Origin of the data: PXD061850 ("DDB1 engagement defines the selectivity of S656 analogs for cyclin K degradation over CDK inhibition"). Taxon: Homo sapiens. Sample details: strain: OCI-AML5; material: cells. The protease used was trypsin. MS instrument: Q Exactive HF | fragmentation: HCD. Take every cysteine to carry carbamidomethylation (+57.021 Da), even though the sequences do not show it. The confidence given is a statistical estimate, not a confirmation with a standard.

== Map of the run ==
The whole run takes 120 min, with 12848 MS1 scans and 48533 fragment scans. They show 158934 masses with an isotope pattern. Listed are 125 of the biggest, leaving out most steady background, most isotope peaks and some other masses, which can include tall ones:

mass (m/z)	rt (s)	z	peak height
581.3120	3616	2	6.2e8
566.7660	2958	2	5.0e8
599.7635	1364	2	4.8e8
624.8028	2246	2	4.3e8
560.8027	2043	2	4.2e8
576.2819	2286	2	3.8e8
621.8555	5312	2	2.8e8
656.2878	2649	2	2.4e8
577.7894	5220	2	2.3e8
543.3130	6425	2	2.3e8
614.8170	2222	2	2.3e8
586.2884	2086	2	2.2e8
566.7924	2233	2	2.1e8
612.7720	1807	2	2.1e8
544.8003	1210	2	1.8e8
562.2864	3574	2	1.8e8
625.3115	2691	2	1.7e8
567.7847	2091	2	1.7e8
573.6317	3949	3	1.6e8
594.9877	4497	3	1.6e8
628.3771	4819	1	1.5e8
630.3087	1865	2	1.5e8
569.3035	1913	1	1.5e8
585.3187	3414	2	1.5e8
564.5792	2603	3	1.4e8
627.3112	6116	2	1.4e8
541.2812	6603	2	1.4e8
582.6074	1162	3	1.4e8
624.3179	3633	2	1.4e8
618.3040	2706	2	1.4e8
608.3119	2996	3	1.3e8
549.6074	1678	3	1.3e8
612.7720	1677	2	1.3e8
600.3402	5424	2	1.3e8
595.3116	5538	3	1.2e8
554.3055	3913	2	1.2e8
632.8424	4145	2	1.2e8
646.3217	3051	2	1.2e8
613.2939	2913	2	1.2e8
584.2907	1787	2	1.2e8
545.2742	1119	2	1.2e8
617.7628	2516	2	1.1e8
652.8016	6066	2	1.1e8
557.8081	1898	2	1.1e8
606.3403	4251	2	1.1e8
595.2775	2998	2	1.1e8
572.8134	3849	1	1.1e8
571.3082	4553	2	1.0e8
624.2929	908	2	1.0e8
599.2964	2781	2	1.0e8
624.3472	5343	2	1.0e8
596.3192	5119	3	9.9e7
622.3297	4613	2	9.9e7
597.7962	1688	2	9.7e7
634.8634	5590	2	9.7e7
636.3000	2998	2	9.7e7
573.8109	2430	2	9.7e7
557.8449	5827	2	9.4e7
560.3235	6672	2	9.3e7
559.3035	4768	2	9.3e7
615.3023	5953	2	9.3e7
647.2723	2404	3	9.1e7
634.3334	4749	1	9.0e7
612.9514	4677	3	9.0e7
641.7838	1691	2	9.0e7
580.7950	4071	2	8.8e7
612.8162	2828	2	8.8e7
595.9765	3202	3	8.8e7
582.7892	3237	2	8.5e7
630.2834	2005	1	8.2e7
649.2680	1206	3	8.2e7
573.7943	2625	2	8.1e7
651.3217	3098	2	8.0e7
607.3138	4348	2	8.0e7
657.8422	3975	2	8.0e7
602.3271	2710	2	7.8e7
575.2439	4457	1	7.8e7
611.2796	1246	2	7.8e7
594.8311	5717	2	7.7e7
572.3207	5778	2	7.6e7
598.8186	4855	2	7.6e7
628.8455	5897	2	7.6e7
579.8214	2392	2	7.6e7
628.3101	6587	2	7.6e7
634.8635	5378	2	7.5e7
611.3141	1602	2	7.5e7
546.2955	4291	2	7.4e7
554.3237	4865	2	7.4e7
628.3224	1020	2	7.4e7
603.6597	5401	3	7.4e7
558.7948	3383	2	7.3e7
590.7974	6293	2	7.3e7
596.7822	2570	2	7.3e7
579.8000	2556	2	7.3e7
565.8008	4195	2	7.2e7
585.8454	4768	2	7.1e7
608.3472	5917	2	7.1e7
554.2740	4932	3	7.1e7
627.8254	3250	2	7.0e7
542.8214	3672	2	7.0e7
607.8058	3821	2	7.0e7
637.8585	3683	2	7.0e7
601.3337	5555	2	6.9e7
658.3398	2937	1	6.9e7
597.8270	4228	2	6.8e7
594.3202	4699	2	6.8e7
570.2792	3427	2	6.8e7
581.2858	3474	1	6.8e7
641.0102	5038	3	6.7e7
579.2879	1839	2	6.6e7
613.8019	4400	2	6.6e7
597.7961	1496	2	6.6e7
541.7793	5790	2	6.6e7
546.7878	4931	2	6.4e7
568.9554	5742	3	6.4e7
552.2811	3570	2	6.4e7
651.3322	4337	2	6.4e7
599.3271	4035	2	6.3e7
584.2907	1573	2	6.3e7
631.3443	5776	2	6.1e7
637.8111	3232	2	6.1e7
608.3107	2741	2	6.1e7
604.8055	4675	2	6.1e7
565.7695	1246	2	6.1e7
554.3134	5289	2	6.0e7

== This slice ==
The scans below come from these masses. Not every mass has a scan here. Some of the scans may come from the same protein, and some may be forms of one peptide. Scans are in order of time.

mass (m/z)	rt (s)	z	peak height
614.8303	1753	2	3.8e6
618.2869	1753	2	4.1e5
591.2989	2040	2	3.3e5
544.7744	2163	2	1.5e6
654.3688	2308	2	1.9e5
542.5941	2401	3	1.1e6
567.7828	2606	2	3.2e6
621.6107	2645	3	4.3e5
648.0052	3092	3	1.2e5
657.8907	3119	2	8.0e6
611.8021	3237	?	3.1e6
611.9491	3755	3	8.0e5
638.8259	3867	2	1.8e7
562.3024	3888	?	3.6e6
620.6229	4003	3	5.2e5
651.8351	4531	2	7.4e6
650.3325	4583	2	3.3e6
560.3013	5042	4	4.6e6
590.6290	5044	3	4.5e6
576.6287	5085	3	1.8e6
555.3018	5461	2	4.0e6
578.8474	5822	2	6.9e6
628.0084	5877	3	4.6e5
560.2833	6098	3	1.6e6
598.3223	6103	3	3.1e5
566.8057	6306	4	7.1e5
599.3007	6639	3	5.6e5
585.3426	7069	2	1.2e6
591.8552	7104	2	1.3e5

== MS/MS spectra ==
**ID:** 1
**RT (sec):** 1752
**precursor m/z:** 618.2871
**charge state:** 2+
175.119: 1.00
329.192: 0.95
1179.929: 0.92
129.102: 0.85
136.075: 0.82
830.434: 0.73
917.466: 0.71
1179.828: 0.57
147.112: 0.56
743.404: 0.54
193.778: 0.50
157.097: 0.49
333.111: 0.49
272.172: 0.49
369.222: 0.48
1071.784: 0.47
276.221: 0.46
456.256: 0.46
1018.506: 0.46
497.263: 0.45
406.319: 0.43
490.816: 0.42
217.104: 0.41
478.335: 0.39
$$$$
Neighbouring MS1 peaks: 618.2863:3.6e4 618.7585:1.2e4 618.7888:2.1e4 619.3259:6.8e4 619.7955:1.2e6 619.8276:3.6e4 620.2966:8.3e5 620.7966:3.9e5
Annotation: 175.119 is y(1), 272.172 is y(2), 369.222 is y(3), 456.256 is y(4), 743.404 is y(7), 830.434 is y(8), 917.466 is y(9), 1018.506 is y(10)
Possible peptides:
  GCTSSSSLSPPR, probability 0.99
Source protein: RNA-binding region-containing protein 3 (RNPC3, Q96LT9)

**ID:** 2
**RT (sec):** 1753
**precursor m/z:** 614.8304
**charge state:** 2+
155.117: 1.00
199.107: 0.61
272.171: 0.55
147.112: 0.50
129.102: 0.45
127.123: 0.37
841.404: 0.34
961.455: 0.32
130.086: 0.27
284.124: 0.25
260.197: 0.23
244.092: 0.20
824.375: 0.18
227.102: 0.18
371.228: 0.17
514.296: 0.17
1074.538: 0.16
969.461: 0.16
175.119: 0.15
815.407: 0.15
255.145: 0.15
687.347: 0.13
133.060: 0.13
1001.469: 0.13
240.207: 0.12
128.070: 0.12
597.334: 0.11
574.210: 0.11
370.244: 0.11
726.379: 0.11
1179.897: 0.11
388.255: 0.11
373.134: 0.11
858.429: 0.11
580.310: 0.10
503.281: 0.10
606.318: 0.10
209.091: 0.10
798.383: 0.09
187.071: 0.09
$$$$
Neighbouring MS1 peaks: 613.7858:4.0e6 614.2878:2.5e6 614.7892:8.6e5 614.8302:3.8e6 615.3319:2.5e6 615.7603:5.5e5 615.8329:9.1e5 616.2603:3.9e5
Annotation: 127.123 is a(1), 129.102 is y(1)-18, 130.086 is y(1)-17, 147.112 is y(1), 155.117 is b(1), 240.207 is a(2), 244.092 is internal-DQ, 260.197 is y(2), 370.244 is y(3)-18, 371.228 is y(3)-17, 373.134 is internal-QED, 388.255 is y(3), 503.281 is y(4), 580.310 is b(6)-17, 597.334 is b(6), 606.318 is precursor-17(2+), 726.379 is b(7), 824.375 is b(8)-17, 841.404 is b(8), 961.455 is y(9), 969.461 is b(9), 1074.538 is y(10)
Possible peptides:
  (+26)-KLGGSQEDQIK, probability 0.90
Source protein: Transaldolase (TALDO1, P37837)

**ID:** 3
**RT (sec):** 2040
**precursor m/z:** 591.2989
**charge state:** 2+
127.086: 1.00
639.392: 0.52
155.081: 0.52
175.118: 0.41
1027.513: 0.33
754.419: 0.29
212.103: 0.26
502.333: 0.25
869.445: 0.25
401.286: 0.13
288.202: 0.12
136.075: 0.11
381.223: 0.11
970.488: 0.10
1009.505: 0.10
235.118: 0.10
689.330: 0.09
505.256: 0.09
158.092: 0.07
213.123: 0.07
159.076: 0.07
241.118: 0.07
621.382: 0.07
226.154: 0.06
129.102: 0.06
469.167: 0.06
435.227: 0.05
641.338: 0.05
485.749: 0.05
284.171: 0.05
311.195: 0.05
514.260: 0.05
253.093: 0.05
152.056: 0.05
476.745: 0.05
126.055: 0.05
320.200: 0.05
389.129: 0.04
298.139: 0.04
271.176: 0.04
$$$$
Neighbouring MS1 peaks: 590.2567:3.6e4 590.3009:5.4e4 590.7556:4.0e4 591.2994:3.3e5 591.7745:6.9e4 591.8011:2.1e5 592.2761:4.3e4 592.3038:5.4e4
Annotation: 127.086 is a(2), 155.081 is b(2), 158.092 is y(1)-17, 159.076 is internal-GT, 175.118 is y(1), 212.103 is b(3), 253.093 is internal-DH, 271.176 is y(2)-17, 288.202 is y(2), 311.195 is y(5)-18(2+), 320.200 is y(5)(2+), 389.129 is internal-GTDD, 401.286 is y(3), 435.227 is y(7)(2+), 469.167 is internal-TDDH, 476.745 is y(8)-18(2+), 485.749 is y(8)(2+), 502.333 is y(4), 505.256 is y(9)-18(2+), 514.260 is y(9)(2+), 621.382 is y(5)-18, 639.392 is y(5), 754.419 is y(6), 869.445 is y(7), 970.488 is y(8), 1009.505 is y(9)-18, 1027.513 is y(9)
Possible peptides:
  (+26)-GAGTDDHTLIR, probability 0.90
Source protein: Annexin A5 (ANXA5, P08758)

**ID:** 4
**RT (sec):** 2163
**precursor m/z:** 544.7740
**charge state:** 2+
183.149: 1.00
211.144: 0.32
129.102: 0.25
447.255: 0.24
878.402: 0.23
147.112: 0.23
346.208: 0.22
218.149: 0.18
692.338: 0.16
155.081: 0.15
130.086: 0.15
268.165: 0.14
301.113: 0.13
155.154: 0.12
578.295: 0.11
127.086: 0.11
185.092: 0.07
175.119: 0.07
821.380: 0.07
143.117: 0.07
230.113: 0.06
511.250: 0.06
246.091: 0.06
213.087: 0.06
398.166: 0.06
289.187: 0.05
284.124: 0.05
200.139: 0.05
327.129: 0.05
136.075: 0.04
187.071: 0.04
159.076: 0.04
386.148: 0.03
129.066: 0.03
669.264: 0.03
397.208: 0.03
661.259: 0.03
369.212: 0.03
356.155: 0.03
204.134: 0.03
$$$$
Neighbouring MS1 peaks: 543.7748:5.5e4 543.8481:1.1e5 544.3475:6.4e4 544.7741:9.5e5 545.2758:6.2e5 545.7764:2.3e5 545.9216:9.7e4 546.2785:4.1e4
Annotation: 175.119 is y(1), 268.165 is b(2), 369.212 is a(3), 397.208 is b(3), 692.338 is y(5), 821.380 is y(6)
Possible peptides:
  (+26)-LQEEM(ox)LQR, probability 0.40
  other, probability 0.60
Source protein: Vimentin (VIM, P08670), if the peptide is right

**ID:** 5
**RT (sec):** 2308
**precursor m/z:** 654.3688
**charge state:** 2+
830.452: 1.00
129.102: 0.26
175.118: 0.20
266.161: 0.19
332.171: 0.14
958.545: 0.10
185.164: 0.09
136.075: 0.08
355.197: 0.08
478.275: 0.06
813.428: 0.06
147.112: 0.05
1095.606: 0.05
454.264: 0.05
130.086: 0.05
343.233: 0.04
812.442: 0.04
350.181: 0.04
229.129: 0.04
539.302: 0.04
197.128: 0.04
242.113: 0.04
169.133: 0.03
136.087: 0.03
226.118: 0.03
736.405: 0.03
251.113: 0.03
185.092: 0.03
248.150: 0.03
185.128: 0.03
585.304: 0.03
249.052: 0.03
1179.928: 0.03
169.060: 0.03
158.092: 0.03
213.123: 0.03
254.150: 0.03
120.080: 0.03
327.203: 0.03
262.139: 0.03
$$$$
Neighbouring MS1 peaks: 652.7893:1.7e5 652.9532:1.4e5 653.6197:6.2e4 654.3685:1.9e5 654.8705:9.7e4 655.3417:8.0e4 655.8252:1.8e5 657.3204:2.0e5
Annotation: 158.092 is y(1)-17, 175.118 is y(1), 185.092 is internal-PS, 185.128 is a(2), 213.123 is b(2), 229.129 is y(2)-17, 242.113 is internal-PSG, 266.161 is internal-HK, 332.171 is b(3)-18, 350.181 is b(3), 355.197 is internal-PSGL, 454.264 is internal-PSGLV, 478.275 is b(4), 539.302 is y(10)-18(2+), 585.304 is internal-PSGLVM, 812.442 is y(8)-18, 813.428 is y(8)-17, 830.452 is y(8), 958.545 is y(9), 1095.606 is y(10)
Possible peptides:
  (+26)-VSHKPSGLVMAR, probability 0.40
  other, probability 0.60
Source protein: Dual specificity mitogen-activated protein kinase kinase 1 (MAP2K1, Q02750), if the peptide is right

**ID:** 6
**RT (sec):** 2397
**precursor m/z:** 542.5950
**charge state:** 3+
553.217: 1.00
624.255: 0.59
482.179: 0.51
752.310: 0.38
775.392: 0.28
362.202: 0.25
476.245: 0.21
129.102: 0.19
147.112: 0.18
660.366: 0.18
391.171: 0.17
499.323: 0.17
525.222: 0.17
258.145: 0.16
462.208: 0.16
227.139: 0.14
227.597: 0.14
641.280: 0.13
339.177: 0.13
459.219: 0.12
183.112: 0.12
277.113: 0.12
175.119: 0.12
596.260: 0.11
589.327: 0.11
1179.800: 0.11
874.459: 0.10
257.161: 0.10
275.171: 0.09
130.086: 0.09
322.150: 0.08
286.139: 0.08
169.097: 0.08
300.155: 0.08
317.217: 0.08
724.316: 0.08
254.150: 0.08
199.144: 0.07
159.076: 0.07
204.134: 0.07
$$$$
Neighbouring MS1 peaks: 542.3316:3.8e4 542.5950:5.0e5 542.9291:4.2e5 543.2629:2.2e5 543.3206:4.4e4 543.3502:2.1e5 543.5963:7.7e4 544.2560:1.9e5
Annotation: 129.102 is y(1)-18, 130.086 is y(1)-17, 147.112 is y(1), 159.076 is internal-GT, 257.161 is y(2)-18, 258.145 is y(2)-17, 275.171 is y(2), 277.113 is b(5)(2+), 286.139 is internal-VDA, 300.155 is internal-DAL, 322.150 is b(3), 362.202 is y(3), 459.219 is y(4)-17, 476.245 is y(4), 482.179 is b(4), 525.222 is a(5), 553.217 is b(5), 589.327 is y(5), 596.260 is a(6), 624.255 is b(6), 660.366 is y(6), 724.316 is a(7), 752.310 is b(7), 775.392 is y(7), 874.459 is y(8)
Possible peptides:
  (+26)-HGTCAAQVDALNSQK, probability 0.90
Source protein: Ribonuclease T2 (RNASET2, O00584)

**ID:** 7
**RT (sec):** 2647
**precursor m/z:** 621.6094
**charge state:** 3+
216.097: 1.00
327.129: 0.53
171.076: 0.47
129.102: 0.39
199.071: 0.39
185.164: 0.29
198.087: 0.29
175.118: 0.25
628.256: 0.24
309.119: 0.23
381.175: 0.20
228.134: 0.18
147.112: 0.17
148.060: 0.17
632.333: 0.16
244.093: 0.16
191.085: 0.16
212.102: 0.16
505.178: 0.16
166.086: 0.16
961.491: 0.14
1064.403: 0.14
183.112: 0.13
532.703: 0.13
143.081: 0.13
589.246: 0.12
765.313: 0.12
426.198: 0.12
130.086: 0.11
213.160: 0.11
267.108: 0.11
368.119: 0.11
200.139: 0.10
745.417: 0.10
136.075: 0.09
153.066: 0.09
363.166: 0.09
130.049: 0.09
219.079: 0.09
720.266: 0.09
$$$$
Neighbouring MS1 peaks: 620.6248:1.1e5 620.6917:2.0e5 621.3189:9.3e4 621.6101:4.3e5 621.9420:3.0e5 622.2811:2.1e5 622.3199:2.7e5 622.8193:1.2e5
Annotation: 130.049 is y(1)-18, 148.060 is y(1), 171.076 is a(2), 199.071 is b(2), 309.119 is b(3)-18, 327.129 is b(3), 368.119 is internal-HDD, 426.198 is b(4), 505.178 is internal-HHDD, 628.256 is y(5), 765.313 is y(6)
Possible peptides:
  (+26)-DGQVINETSQHHDDLE, probability 0.40
  other, probability 0.60
Source protein: Vimentin (VIM, P08670), if the peptide is right

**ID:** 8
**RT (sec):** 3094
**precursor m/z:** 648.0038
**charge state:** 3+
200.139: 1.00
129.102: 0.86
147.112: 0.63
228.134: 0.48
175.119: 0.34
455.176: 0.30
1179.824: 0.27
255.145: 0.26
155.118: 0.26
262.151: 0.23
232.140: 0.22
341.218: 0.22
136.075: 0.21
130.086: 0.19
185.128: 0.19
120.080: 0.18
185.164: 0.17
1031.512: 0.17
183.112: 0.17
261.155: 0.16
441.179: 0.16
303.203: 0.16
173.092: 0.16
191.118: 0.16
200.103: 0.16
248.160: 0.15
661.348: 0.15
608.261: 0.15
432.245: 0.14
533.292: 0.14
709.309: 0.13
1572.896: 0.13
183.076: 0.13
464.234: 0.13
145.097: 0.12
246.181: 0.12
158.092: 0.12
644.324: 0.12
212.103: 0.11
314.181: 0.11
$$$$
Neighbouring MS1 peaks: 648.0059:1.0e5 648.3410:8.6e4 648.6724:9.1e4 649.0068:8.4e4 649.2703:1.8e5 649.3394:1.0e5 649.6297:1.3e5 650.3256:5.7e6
Annotation: 129.102 is y(1)-18, 130.086 is y(1)-17, 147.112 is y(1), 200.139 is a(2), 228.134 is b(2), 246.181 is y(2), 303.203 is y(3), 341.218 is b(3), 432.245 is y(4), 533.292 is y(5), 644.324 is y(6)-17, 661.348 is y(6), 1031.512 is y(9)
Possible peptides:
  NLIATAQAQNQQQTEGVK, probability 0.99
Source protein: STAGA complex 65 subunit gamma (SUPT7L, O94864)

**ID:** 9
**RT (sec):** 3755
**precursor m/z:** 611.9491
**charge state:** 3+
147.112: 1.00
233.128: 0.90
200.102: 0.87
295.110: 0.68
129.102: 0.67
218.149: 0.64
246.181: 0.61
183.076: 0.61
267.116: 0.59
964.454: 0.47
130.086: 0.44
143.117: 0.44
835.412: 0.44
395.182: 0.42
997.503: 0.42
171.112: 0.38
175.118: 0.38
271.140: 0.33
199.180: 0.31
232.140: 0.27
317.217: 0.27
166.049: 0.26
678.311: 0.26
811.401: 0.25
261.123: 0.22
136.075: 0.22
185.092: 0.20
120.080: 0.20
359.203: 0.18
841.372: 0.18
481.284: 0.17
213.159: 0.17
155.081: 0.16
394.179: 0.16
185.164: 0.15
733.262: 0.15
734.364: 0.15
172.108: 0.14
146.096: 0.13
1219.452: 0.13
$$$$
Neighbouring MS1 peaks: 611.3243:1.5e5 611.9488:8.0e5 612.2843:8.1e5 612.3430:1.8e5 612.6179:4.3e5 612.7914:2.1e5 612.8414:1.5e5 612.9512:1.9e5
Annotation: 129.102 is y(1)-18, 130.086 is y(1)-17, 136.075 is imm. Y, 147.112 is y(1), 172.108 is a(2), 183.076 is b(2)-17, 200.102 is b(2), 246.181 is y(2), 271.140 is b(3), 678.311 is y(6), 841.372 is y(7)
Possible peptides:
  AQAVLEEDHYGMEDVK, probability 0.90
Source protein: Lon protease homolog, mitochondrial (LONP1, P36776)

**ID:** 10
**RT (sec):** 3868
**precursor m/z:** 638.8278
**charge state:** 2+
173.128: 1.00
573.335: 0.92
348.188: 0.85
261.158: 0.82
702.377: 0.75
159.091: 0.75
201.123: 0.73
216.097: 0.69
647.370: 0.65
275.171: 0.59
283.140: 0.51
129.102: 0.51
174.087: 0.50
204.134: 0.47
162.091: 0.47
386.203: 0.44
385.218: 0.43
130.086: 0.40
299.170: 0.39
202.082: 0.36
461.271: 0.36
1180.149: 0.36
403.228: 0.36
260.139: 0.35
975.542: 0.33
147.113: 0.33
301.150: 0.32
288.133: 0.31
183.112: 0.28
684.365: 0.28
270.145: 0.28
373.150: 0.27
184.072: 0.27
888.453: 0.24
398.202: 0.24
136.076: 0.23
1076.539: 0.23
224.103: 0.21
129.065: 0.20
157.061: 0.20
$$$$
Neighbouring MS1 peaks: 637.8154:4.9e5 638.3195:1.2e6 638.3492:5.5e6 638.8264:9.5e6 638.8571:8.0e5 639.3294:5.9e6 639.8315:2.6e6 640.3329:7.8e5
Annotation: 129.065 is internal-AG, 129.102 is y(1)-18, 130.086 is y(1)-17, 147.113 is y(1), 159.091 is imm. W, 173.128 is a(2), 183.112 is b(2)-18, 201.123 is b(2), 204.134 is y(2), 260.139 is internal-TW-28, 270.145 is b(3)-18, 275.171 is y(3), 288.133 is internal-TW, 299.170 is internal-GIQ, 373.150 is internal-WEG, 385.218 is y(4)-18, 386.203 is y(4)-17, 403.228 is y(4), 573.335 is y(6), 684.365 is y(7)-18, 702.377 is y(7), 888.453 is y(8), 1076.539 is y(10)
Possible peptides:
  LSSTWEGIQAGK, probability 0.99
Source protein: Transaldolase (TALDO1, P37837)

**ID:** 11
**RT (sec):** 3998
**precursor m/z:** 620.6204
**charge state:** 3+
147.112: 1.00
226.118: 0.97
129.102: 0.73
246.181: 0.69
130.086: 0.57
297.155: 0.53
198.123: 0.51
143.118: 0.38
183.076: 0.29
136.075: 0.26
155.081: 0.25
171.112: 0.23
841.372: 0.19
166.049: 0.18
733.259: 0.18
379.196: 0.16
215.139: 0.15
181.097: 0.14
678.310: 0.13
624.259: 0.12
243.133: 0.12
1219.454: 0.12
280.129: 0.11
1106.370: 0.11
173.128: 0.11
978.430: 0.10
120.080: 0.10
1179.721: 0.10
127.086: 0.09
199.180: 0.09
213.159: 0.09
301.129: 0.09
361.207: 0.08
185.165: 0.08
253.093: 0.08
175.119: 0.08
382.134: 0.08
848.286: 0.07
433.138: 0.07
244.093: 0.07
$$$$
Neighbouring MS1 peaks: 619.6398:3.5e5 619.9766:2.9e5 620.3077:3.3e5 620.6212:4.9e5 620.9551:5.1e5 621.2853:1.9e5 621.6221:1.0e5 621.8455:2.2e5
Relative to scan 9, the neutral mass is about 26.01 Da heavier. Recurring here: scan 9's y(1), y(2), y(6) and y(7). Moved by the same mass: that scan's b(2) to 226.118, b(3) to 297.155.
Annotation: 129.102 is y(1)-18, 130.086 is y(1)-17, 136.075 is imm. Y, 143.118 is internal-AV-28, 147.112 is y(1), 171.112 is internal-AV, 185.165 is internal-VL-28, 198.123 is a(2), 213.159 is internal-VL, 215.139 is internal-LE-28, 226.118 is b(2), 243.133 is internal-LE, 246.181 is y(2), 253.093 is internal-DH, 280.129 is b(3)-17, 297.155 is b(3), 301.129 is internal-HY, 361.207 is y(3), 379.196 is b(4)-17, 382.134 is internal-EDH, 433.138 is internal-GMED, 678.310 is y(6), 841.372 is y(7), 978.430 is y(8)
Possible peptides:
  (+26)-AQAVLEEDHYGMEDVK, probability 0.85
  other, probability 0.15
Source protein: Lon protease homolog, mitochondrial (LONP1, P36776)

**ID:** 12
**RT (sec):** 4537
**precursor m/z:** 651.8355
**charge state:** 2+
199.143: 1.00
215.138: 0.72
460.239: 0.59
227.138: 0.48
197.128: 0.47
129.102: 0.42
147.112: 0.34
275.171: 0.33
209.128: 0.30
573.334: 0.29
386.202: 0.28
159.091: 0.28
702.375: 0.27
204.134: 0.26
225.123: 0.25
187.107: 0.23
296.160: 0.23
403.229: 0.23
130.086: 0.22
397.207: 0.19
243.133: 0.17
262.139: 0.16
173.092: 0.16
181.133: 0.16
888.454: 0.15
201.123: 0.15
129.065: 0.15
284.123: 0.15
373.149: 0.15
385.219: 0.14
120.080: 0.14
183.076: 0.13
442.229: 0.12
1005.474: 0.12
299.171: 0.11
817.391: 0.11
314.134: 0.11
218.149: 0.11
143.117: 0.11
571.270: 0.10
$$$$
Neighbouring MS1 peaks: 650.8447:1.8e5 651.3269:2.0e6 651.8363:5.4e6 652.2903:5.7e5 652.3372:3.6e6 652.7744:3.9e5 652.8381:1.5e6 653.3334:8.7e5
Compared with scan 10, the neutral mass is about 26.02 Da heavier. Recurring here: scan 10's y(1), y(2), y(3), y(4), y(6), y(7) and y(8). Moved by the same mass: scan 10's b(2) to 227.138.
Annotation: 129.065 is internal-AG, 129.102 is y(1)-18, 130.086 is y(1)-17, 147.112 is y(1), 159.091 is imm. W, 187.107 is y(2)-17, 199.143 is a(2), 204.134 is y(2), 209.128 is b(2)-18, 227.138 is b(2), 275.171 is y(3), 296.160 is b(3)-18, 299.171 is internal-GIQ, 373.149 is internal-WEG, 385.219 is y(4)-18, 386.202 is y(4)-17, 397.207 is b(4)-18, 403.229 is y(4), 573.334 is y(6), 702.375 is y(7), 888.454 is y(8)
Possible peptides:
  (+26)-LSSTWEGIQAGK, probability 0.90
Source protein: Transaldolase (TALDO1, P37837)

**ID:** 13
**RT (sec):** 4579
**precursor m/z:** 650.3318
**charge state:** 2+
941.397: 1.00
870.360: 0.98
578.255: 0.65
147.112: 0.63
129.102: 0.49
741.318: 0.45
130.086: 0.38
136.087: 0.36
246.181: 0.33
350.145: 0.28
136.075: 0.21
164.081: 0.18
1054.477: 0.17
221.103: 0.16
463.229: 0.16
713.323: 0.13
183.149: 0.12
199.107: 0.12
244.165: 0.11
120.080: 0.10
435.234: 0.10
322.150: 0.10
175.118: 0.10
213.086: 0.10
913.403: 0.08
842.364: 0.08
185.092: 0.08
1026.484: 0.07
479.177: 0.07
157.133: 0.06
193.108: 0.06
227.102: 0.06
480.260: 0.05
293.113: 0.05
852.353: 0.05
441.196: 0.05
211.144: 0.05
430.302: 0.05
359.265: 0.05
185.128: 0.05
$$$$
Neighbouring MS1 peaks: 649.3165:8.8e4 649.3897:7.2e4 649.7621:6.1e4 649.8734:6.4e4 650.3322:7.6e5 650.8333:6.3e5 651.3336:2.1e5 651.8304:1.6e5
Annotation: 129.102 is y(1)-18, 130.086 is y(1)-17, 136.075 is imm. Y, 136.087 is a(1), 147.112 is y(1), 157.133 is internal-AI-28, 164.081 is b(1), 185.128 is internal-AI, 193.108 is a(2), 221.103 is b(2), 246.181 is y(2), 293.113 is internal-YE, 322.150 is a(3), 350.145 is b(3), 359.265 is y(3), 430.302 is y(4), 435.234 is a(4), 463.229 is b(4), 479.177 is internal-DYEA, 578.255 is b(5), 713.323 is a(6), 741.318 is b(6), 842.364 is a(7), 852.353 is b(7)-18, 870.360 is b(7), 913.403 is a(8), 941.397 is b(8), 1026.484 is a(9), 1054.477 is b(9)
Possible peptides:
  (+26)-HGEIDYEAIVK, probability 0.90
Source protein: 26S proteasome regulatory subunit 10B (PSMC6, P62333)

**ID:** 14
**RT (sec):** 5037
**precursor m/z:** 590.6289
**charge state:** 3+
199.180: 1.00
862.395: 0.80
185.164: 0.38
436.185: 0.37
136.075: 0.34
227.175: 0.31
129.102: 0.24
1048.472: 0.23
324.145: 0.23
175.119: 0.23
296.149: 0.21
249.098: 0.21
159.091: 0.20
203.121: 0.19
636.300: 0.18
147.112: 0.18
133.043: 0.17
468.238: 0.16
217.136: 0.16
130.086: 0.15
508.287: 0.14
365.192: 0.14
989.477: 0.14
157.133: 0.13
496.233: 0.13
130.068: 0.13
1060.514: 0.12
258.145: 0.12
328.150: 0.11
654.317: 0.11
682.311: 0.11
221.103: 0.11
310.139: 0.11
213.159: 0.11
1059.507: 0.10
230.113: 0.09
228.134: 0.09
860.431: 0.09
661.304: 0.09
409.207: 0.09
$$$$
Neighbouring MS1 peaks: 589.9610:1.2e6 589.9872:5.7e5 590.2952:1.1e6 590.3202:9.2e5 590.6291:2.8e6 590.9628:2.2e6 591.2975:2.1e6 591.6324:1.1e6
Annotation: 129.102 is y(1)-18, 130.068 is y(2)-17(2+), 130.086 is y(1)-17, 133.043 is imm. C(cam), 147.112 is y(1), 159.091 is imm. W, 199.180 is a(2), 227.175 is b(2), 228.134 is internal-VQ, 258.145 is y(2)-18, 296.149 is internal-HW-28, 310.139 is y(5)-17(2+), 324.145 is internal-HW, 328.150 is internal-PET, 365.192 is internal-VQH, 436.185 is y(3), 496.233 is internal-MVQH, 636.300 is y(5), 862.395 is y(7), 1048.472 is y(8)
Possible peptides:
  LIMVQHWPETVCEK, probability 0.90
Source protein: Ribonuclease T2 (RNASET2, O00584)

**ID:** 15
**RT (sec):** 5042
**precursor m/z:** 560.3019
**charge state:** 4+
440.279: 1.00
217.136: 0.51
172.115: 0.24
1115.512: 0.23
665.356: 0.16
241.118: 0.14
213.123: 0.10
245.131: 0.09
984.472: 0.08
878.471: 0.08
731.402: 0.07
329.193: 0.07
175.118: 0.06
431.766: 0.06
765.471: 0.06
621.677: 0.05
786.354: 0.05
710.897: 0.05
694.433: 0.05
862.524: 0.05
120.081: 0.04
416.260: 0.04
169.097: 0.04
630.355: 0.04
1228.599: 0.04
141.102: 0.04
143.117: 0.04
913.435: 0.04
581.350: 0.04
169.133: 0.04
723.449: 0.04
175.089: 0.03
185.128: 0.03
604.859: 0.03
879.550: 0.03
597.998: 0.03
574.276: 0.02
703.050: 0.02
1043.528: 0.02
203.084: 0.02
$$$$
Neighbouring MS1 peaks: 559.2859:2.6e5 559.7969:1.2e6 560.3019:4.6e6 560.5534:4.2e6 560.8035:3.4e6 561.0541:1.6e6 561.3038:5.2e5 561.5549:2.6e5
Annotation: 141.102 is internal-PA-28, 169.097 is internal-PA, 175.089 is internal-MA-28, 175.118 is y(1), 185.128 is internal-AL, 203.084 is internal-MA, 217.136 is a(2), 245.131 is b(2), 329.193 is y(3), 431.766 is y(8)-17(2+), 440.279 is y(8)(2+), 581.350 is y(5)-17, 597.998 is y(16)(3+), 604.859 is y(11)(2+), 621.677 is y(17)(3+), 665.356 is y(18)(3+), 694.433 is y(6)-17, 703.050 is y(19)(3+), 710.897 is y(13)(2+), 765.471 is y(7)-17, 862.524 is y(8)-17, 879.550 is y(8)
Possible peptides:
  MIMATNRPDTLDPALLRPGR, probability 0.90
Source protein: 26S proteasome regulatory subunit 10B (PSMC6, P62333)

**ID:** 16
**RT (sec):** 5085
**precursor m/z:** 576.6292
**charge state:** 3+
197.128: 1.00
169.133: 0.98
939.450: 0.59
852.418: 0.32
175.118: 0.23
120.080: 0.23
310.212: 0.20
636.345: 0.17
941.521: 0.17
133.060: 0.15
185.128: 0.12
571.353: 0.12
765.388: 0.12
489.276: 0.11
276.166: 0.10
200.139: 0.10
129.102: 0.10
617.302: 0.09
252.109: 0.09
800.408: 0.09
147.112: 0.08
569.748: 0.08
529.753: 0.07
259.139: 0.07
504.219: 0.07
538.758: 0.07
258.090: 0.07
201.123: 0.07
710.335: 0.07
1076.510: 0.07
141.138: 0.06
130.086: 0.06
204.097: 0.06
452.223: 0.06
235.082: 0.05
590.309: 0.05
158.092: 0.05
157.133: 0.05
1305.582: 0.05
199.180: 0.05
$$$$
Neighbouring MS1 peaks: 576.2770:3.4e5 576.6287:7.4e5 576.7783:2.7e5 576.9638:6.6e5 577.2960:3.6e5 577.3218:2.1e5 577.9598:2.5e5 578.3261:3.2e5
Annotation: 120.080 is imm. F, 158.092 is y(1)-17, 169.133 is a(2), 175.118 is y(1), 197.128 is b(2), 201.123 is internal-VT, 252.109 is internal-NH, 259.139 is y(2)-17, 276.166 is y(2), 310.212 is b(3), 489.276 is y(4), 529.753 is y(9)-18(2+), 538.758 is y(9)(2+), 636.345 is y(5), 765.388 is y(6), 852.418 is y(7), 939.450 is y(8), 1076.510 is y(9), 1305.582 is y(11)
Possible peptides:
  (+26)-LGLLDNHSSEFNVTR, probability 0.85
  other, probability 0.15
Source protein: Lon protease homolog, mitochondrial (LONP1, P36776)

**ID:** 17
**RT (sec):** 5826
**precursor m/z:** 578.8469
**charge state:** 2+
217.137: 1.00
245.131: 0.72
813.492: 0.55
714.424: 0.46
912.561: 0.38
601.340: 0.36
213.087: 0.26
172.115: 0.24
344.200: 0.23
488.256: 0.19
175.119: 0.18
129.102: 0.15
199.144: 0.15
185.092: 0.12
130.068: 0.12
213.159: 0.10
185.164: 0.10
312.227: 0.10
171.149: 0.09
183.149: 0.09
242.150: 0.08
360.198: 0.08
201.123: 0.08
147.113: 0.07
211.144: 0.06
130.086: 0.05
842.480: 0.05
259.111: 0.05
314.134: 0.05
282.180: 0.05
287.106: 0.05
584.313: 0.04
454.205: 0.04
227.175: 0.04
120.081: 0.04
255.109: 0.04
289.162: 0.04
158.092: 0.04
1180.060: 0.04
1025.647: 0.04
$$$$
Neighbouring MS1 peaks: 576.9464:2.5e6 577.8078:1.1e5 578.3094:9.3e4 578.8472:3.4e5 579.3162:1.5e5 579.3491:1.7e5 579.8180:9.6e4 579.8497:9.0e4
Annotation: 158.092 is y(1)-17, 171.149 is internal-VV-28, 175.119 is y(1), 185.164 is internal-LV-28, 199.144 is internal-VV, 213.159 is internal-LV, 217.137 is a(2), 227.175 is internal-LL, 242.150 is internal-LQ, 245.131 is b(2), 289.162 is y(2), 312.227 is internal-LVV, 344.200 is b(3), 360.198 is y(3), 488.256 is y(4), 584.313 is y(5)-17, 601.340 is y(5), 714.424 is y(6), 813.492 is y(7), 912.561 is y(8), 1025.647 is y(9)
Possible peptides:
  MLVVLLQANR, probability 0.99
Source protein: Annexin A5 (ANXA5, P08758)

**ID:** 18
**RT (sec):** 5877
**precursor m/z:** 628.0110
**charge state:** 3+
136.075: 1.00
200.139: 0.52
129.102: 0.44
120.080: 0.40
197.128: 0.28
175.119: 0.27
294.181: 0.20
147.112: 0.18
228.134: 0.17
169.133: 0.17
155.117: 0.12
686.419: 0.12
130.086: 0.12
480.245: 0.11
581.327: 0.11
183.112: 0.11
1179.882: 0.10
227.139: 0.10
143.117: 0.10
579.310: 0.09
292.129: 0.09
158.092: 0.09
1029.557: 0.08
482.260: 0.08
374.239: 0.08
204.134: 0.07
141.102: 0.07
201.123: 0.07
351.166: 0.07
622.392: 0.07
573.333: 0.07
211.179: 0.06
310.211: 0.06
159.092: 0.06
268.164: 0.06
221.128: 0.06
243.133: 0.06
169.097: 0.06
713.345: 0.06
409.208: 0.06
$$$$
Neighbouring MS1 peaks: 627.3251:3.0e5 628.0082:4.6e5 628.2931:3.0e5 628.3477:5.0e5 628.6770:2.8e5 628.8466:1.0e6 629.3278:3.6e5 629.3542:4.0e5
Annotation: 120.080 is imm. F, 129.102 is y(1)-18, 130.086 is y(1)-17, 136.075 is imm. Y, 147.112 is y(1), 169.133 is a(2), 183.112 is internal-SI-18, 197.128 is b(2), 200.139 is internal-IN-28, 201.123 is internal-SI, 228.134 is internal-IN, 292.129 is internal-YQ, 294.181 is y(2), 310.211 is b(3), 409.208 is y(3), 480.245 is y(4), 579.310 is y(5), 622.392 is b(6)
Possible peptides:
  (+26)-LGIKPSINYYQVADFK, probability 0.90
Source protein: Ribonuclease T2 (RNASET2, O00584)

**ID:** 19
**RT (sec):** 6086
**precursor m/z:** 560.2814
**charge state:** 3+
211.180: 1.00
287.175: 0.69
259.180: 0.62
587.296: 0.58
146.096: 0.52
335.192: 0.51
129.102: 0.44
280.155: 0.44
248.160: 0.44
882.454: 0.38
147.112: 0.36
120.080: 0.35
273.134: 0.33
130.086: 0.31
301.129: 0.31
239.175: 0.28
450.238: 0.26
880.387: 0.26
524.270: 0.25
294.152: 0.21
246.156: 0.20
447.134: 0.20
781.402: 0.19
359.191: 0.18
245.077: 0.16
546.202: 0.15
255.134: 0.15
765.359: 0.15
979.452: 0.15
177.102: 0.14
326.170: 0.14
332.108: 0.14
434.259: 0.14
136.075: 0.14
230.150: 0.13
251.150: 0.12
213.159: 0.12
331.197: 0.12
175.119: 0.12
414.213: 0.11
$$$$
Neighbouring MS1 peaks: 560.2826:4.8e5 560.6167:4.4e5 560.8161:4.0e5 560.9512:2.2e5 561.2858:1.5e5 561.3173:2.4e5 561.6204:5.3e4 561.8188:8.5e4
Annotation: 120.080 is imm. F, 129.102 is y(1)-18, 130.086 is y(1)-17, 136.075 is imm. Y, 147.112 is y(1), 213.159 is internal-IV, 230.150 is y(2)-18, 245.077 is internal-DE, 248.160 is y(2), 251.150 is internal-HI, 259.180 is a(2), 273.134 is internal-YH-28, 287.175 is b(2), 294.152 is b(4)(2+), 301.129 is internal-YH, 332.108 is internal-SDE, 335.192 is y(3), 414.213 is internal-YHI, 434.259 is y(4), 447.134 is internal-DSDE, 450.238 is b(3), 587.296 is b(4), 765.359 is y(7), 880.387 is y(8), 979.452 is y(9)
Possible peptides:
  (+26)-LFYHIVDSDEVSTK, probability 0.90
Source protein: Structural maintenance of chromosomes protein 3 (SMC3, Q9UQE7)

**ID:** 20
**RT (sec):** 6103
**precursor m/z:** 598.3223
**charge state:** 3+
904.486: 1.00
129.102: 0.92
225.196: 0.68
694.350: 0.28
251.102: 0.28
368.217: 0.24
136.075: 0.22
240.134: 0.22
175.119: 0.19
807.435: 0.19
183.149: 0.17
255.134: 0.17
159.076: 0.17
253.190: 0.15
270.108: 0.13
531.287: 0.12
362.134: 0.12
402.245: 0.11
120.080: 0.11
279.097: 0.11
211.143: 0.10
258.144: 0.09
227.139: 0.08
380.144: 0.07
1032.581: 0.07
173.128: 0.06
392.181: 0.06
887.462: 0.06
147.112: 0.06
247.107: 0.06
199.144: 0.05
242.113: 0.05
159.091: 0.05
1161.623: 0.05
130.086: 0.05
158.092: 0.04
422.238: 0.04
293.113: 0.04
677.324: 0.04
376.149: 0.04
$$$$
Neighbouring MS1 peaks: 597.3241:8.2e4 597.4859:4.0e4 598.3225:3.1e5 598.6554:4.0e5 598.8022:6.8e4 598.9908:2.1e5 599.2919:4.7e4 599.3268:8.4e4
Annotation: 136.075 is imm. Y, 158.092 is y(1)-17, 175.119 is y(1), 183.149 is internal-PL-28, 211.143 is internal-PL, 225.196 is a(2), 240.134 is internal-EK-18, 251.102 is internal-DY-28, 253.190 is b(2), 258.144 is internal-EK, 279.097 is internal-DY, 293.113 is internal-YE, 362.134 is internal-DYT-18, 368.217 is b(3), 380.144 is internal-DYT, 392.181 is internal-LDY, 402.245 is y(3), 677.324 is y(5)-17, 694.350 is y(5), 807.435 is y(6), 887.462 is y(7)-17, 904.486 is y(7), 1032.581 is y(8), 1161.623 is y(9)
Possible peptides:
  (+26)-LLDYTEKPLYENLR, probability 0.85
  other, probability 0.15
Source protein: Serine/threonine-protein kinase VRK1 (VRK1, Q99986)

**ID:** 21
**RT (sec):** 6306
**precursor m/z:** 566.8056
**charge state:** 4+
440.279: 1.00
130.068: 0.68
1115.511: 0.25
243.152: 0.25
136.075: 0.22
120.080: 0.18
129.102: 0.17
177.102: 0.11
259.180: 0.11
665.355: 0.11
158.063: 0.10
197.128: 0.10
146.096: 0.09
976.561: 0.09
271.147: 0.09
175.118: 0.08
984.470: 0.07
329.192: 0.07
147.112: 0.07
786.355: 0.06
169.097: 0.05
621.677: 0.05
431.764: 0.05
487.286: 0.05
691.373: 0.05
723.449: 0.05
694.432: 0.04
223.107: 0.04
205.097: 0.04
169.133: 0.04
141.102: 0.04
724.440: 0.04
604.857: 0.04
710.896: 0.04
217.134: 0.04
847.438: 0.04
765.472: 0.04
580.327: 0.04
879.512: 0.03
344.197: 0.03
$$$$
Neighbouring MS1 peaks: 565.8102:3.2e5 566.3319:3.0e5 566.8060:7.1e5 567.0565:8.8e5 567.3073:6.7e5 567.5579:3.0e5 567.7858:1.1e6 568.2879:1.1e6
Annotation: 130.068 is a(1), 141.102 is internal-PA-28, 158.063 is b(1), 169.097 is internal-PA, 175.118 is y(1), 243.152 is y(4)(2+), 271.147 is b(2), 329.192 is y(3), 431.764 is y(8)-17(2+), 440.279 is y(8)(2+), 604.857 is y(11)(2+), 621.677 is y(17)(3+), 665.355 is y(18)(3+), 694.432 is y(6)-17, 710.896 is y(13)(2+), 765.472 is y(7)-17, 976.561 is y(9)-18
Possible peptides:
  (+26)-MIMATNRPDTLDPALLRPGR, probability 0.40
  other, probability 0.60
Source protein: 26S proteasome regulatory subunit 10B (PSMC6, P62333), if the peptide is right

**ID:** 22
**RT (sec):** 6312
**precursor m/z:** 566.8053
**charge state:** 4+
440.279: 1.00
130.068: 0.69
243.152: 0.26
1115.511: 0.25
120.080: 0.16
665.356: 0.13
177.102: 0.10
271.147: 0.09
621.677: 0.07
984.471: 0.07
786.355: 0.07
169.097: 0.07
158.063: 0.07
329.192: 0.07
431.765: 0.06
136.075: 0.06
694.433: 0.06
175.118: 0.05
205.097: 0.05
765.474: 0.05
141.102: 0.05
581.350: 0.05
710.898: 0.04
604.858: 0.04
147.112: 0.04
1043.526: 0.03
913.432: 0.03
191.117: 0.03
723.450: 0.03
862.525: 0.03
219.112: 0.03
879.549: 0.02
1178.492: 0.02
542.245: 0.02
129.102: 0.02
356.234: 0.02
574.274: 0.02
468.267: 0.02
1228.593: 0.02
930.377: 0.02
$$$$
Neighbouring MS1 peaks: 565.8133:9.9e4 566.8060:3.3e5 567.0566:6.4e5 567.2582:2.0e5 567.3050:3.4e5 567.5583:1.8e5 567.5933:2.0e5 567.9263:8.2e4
Against scan 15, the neutral mass is about 26.01 Da heavier. Recurring here: that scan's y(1), y(3), y(8), y(8)(2+), y(11)(2+), y(13)(2+), y(17)(3+) and y(18)(3+). Shifted by that mass: that scan's b(2) to 271.147.
Annotation: 130.068 is a(1), 141.102 is internal-PA-28, 158.063 is b(1), 169.097 is internal-PA, 175.118 is y(1), 243.152 is y(4)(2+), 271.147 is b(2), 329.192 is y(3), 356.234 is y(6)(2+), 431.765 is y(8)-17(2+), 440.279 is y(8)(2+), 468.267 is y(4)-17, 542.245 is internal-PDTLD, 574.274 is b(5), 581.350 is y(5)-17, 604.858 is y(11)(2+), 621.677 is y(17)(3+), 665.356 is y(18)(3+), 694.433 is y(6)-17, 710.898 is y(13)(2+), 765.474 is y(7)-17, 862.525 is y(8)-17, 879.549 is y(8)
Possible peptides:
  (+26)-MIMATNRPDTLDPALLRPGR, probability 0.90
Source protein: 26S proteasome regulatory subunit 10B (PSMC6, P62333)

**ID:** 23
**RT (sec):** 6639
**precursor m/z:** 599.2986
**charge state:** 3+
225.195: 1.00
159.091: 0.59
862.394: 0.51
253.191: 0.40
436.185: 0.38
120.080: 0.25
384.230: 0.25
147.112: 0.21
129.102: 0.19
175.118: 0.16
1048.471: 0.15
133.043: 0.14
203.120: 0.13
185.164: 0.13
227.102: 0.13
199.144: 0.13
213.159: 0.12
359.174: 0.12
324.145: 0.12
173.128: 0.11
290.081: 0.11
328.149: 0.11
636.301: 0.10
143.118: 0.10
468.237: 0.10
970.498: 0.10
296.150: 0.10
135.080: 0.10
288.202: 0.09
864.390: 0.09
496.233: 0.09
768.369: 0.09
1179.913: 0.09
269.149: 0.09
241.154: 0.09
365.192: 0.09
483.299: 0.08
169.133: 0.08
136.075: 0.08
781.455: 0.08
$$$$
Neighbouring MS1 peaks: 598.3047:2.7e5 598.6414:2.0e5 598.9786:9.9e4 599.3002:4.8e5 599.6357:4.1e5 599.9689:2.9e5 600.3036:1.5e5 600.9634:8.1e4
Against scan 14, this peptide measures about 26.01 Da heavier. Recurring here: scan 14's y(1), y(3), y(5), y(7) and y(8). Shifted by that mass: scan 14's b(2) to 253.191.
Annotation: 129.102 is y(1)-18, 133.043 is imm. C(cam), 147.112 is y(1), 159.091 is imm. W, 225.195 is a(2), 227.102 is internal-PE, 253.191 is b(2), 290.081 is internal-CE, 296.150 is internal-HW-28, 324.145 is internal-HW, 328.149 is internal-PET, 359.174 is internal-MVQ, 365.192 is internal-VQH, 384.230 is b(3), 436.185 is y(3), 483.299 is b(4), 496.233 is internal-MVQH, 636.301 is y(5), 862.394 is y(7), 1048.471 is y(8)
Possible peptides:
  (+26)-LIMVQHWPETVCEK, probability 0.85
  other, probability 0.15
Source protein: Ribonuclease T2 (RNASET2, O00584)

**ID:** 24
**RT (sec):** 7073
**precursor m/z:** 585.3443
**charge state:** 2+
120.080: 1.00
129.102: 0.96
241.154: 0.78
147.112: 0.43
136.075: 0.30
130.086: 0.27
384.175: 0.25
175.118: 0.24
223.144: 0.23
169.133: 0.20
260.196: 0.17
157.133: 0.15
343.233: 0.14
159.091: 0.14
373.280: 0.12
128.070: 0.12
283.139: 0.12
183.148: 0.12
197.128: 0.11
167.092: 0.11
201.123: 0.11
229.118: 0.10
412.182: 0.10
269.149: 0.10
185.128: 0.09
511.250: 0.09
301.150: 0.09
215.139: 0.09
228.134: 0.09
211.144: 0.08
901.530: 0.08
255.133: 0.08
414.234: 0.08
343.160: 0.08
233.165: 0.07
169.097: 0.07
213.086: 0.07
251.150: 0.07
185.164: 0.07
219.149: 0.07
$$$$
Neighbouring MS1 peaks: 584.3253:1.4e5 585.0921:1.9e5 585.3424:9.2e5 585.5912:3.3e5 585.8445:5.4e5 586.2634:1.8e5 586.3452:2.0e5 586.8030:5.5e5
Annotation: 128.070 is a(1), 129.102 is y(1)-18, 130.086 is y(1)-17, 147.112 is y(1), 241.154 is a(2), 260.196 is y(2), 269.149 is b(2), 283.139 is internal-NSV-18, 301.150 is internal-NSV, 343.160 is internal-DLN, 373.280 is y(3), 384.175 is b(3), 414.234 is internal-LNSV, 901.530 is y(8)
Possible peptides:
  (+26)-ELDLNSVLLK, probability 0.90
Source protein: Ribonuclease T2 (RNASET2, O00584)

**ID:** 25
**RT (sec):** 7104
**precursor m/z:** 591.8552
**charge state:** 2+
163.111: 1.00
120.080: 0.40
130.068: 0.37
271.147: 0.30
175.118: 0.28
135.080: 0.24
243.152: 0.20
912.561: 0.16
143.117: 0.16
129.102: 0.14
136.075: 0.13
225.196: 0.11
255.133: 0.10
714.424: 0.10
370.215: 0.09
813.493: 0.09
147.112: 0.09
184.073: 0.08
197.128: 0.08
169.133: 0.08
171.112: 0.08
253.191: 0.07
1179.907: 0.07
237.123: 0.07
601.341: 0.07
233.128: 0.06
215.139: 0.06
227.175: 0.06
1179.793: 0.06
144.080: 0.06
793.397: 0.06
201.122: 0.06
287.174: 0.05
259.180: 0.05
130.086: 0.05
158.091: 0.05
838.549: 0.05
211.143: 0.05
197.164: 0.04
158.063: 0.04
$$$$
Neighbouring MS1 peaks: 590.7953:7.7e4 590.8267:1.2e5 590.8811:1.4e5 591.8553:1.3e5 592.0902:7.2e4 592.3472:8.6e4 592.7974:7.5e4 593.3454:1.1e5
Compared with scan 17, the neutral mass is about 26.02 Da heavier. Shared peaks include that scan's y(1), y(5), y(6), y(7) and y(8). Moved by the same mass: that scan's b(2) to 271.147, b(3) to 370.215.
Annotation: 130.068 is a(1), 158.063 is b(1), 158.091 is y(1)-17, 175.118 is y(1), 243.152 is a(2), 271.147 is b(2), 370.215 is b(3), 601.341 is y(5), 714.424 is y(6), 813.493 is y(7), 912.561 is y(8)
Possible peptides:
  (+26)-MLVVLLQANR, probability 0.85
  other, probability 0.15
Source protein: Annexin A5 (ANXA5, P08758)

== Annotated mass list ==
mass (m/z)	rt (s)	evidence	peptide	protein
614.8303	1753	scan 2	(+26)-KLGGSQEDQIK	TALDO1
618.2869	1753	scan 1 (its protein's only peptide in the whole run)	GCTSSSSLSPPR	RNPC3 (rests on one peptide)
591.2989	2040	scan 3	(+26)-GAGTDDHTLIR	ANXA5
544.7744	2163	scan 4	(+26)-LQEEM(ox)LQR (only a guess)	VIM, if the peptide is right
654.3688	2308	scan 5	(+26)-VSHKPSGLVMAR (only a guess)	MAP2K1, if the peptide is right
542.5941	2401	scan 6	(+26)-HGTCAAQVDALNSQK	RNASET2
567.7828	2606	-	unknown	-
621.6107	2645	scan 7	(+26)-DGQVINETSQHHDDLE (only a guess)	VIM, if the peptide is right
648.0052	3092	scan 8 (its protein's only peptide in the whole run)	NLIATAQAQNQQQTEGVK	SUPT7L (rests on one peptide)
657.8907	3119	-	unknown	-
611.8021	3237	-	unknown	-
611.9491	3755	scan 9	AQAVLEEDHYGMEDVK	LONP1
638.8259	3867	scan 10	LSSTWEGIQAGK	TALDO1
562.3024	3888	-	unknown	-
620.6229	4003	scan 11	(+26)-AQAVLEEDHYGMEDVK	LONP1
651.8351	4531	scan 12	(+26)-LSSTWEGIQAGK	TALDO1
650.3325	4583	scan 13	(+26)-HGEIDYEAIVK	PSMC6
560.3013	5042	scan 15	MIMATNRPDTLDPALLRPGR	PSMC6
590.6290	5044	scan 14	LIMVQHWPETVCEK	RNASET2
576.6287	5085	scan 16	(+26)-LGLLDNHSSEFNVTR	LONP1
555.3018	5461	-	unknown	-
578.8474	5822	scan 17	MLVVLLQANR	ANXA5
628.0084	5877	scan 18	(+26)-LGIKPSINYYQVADFK	RNASET2
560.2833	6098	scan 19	(+26)-LFYHIVDSDEVSTK	SMC3
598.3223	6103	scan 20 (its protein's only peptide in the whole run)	(+26)-LLDYTEKPLYENLR	VRK1 (rests on one peptide)
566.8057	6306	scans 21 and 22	(+26)-MIMATNRPDTLDPALLRPGR	PSMC6
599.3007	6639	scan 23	(+26)-LIMVQHWPETVCEK	RNASET2
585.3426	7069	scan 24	(+26)-ELDLNSVLLK	RNASET2
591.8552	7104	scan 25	(+26)-MLVVLLQANR	ANXA5

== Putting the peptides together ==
- Scans 2, 10 and 12: 2 peptides of Transaldolase (TALDO1, P37837). These scans cover residues 71-81 and 143-154 of its 337 residues.
- Scans 3, 17 and 25: 2 peptides of Annexin A5 (ANXA5, P08758). These scans cover residues 152-161 and 261-271 of its 320 residues.
- Scans 6, 14, 18, 23 and 24: 4 peptides of Ribonuclease T2 (RNASET2, O00584). These scans cover residues 37-50, 118-132 and 144-169 of its 256 residues.
- Scans 9, 11 and 16: 2 peptides of Lon protease homolog, mitochondrial (LONP1, P36776). These scans cover residues 445-459 and 483-498 of its 959 residues.
- Scans 13, 15 and 22: 2 peptides of 26S proteasome regulatory subunit 10B (PSMC6, P62333). These scans cover residues 275-294 and 323-333 of its 389 residues. Scan 21 may belong here too.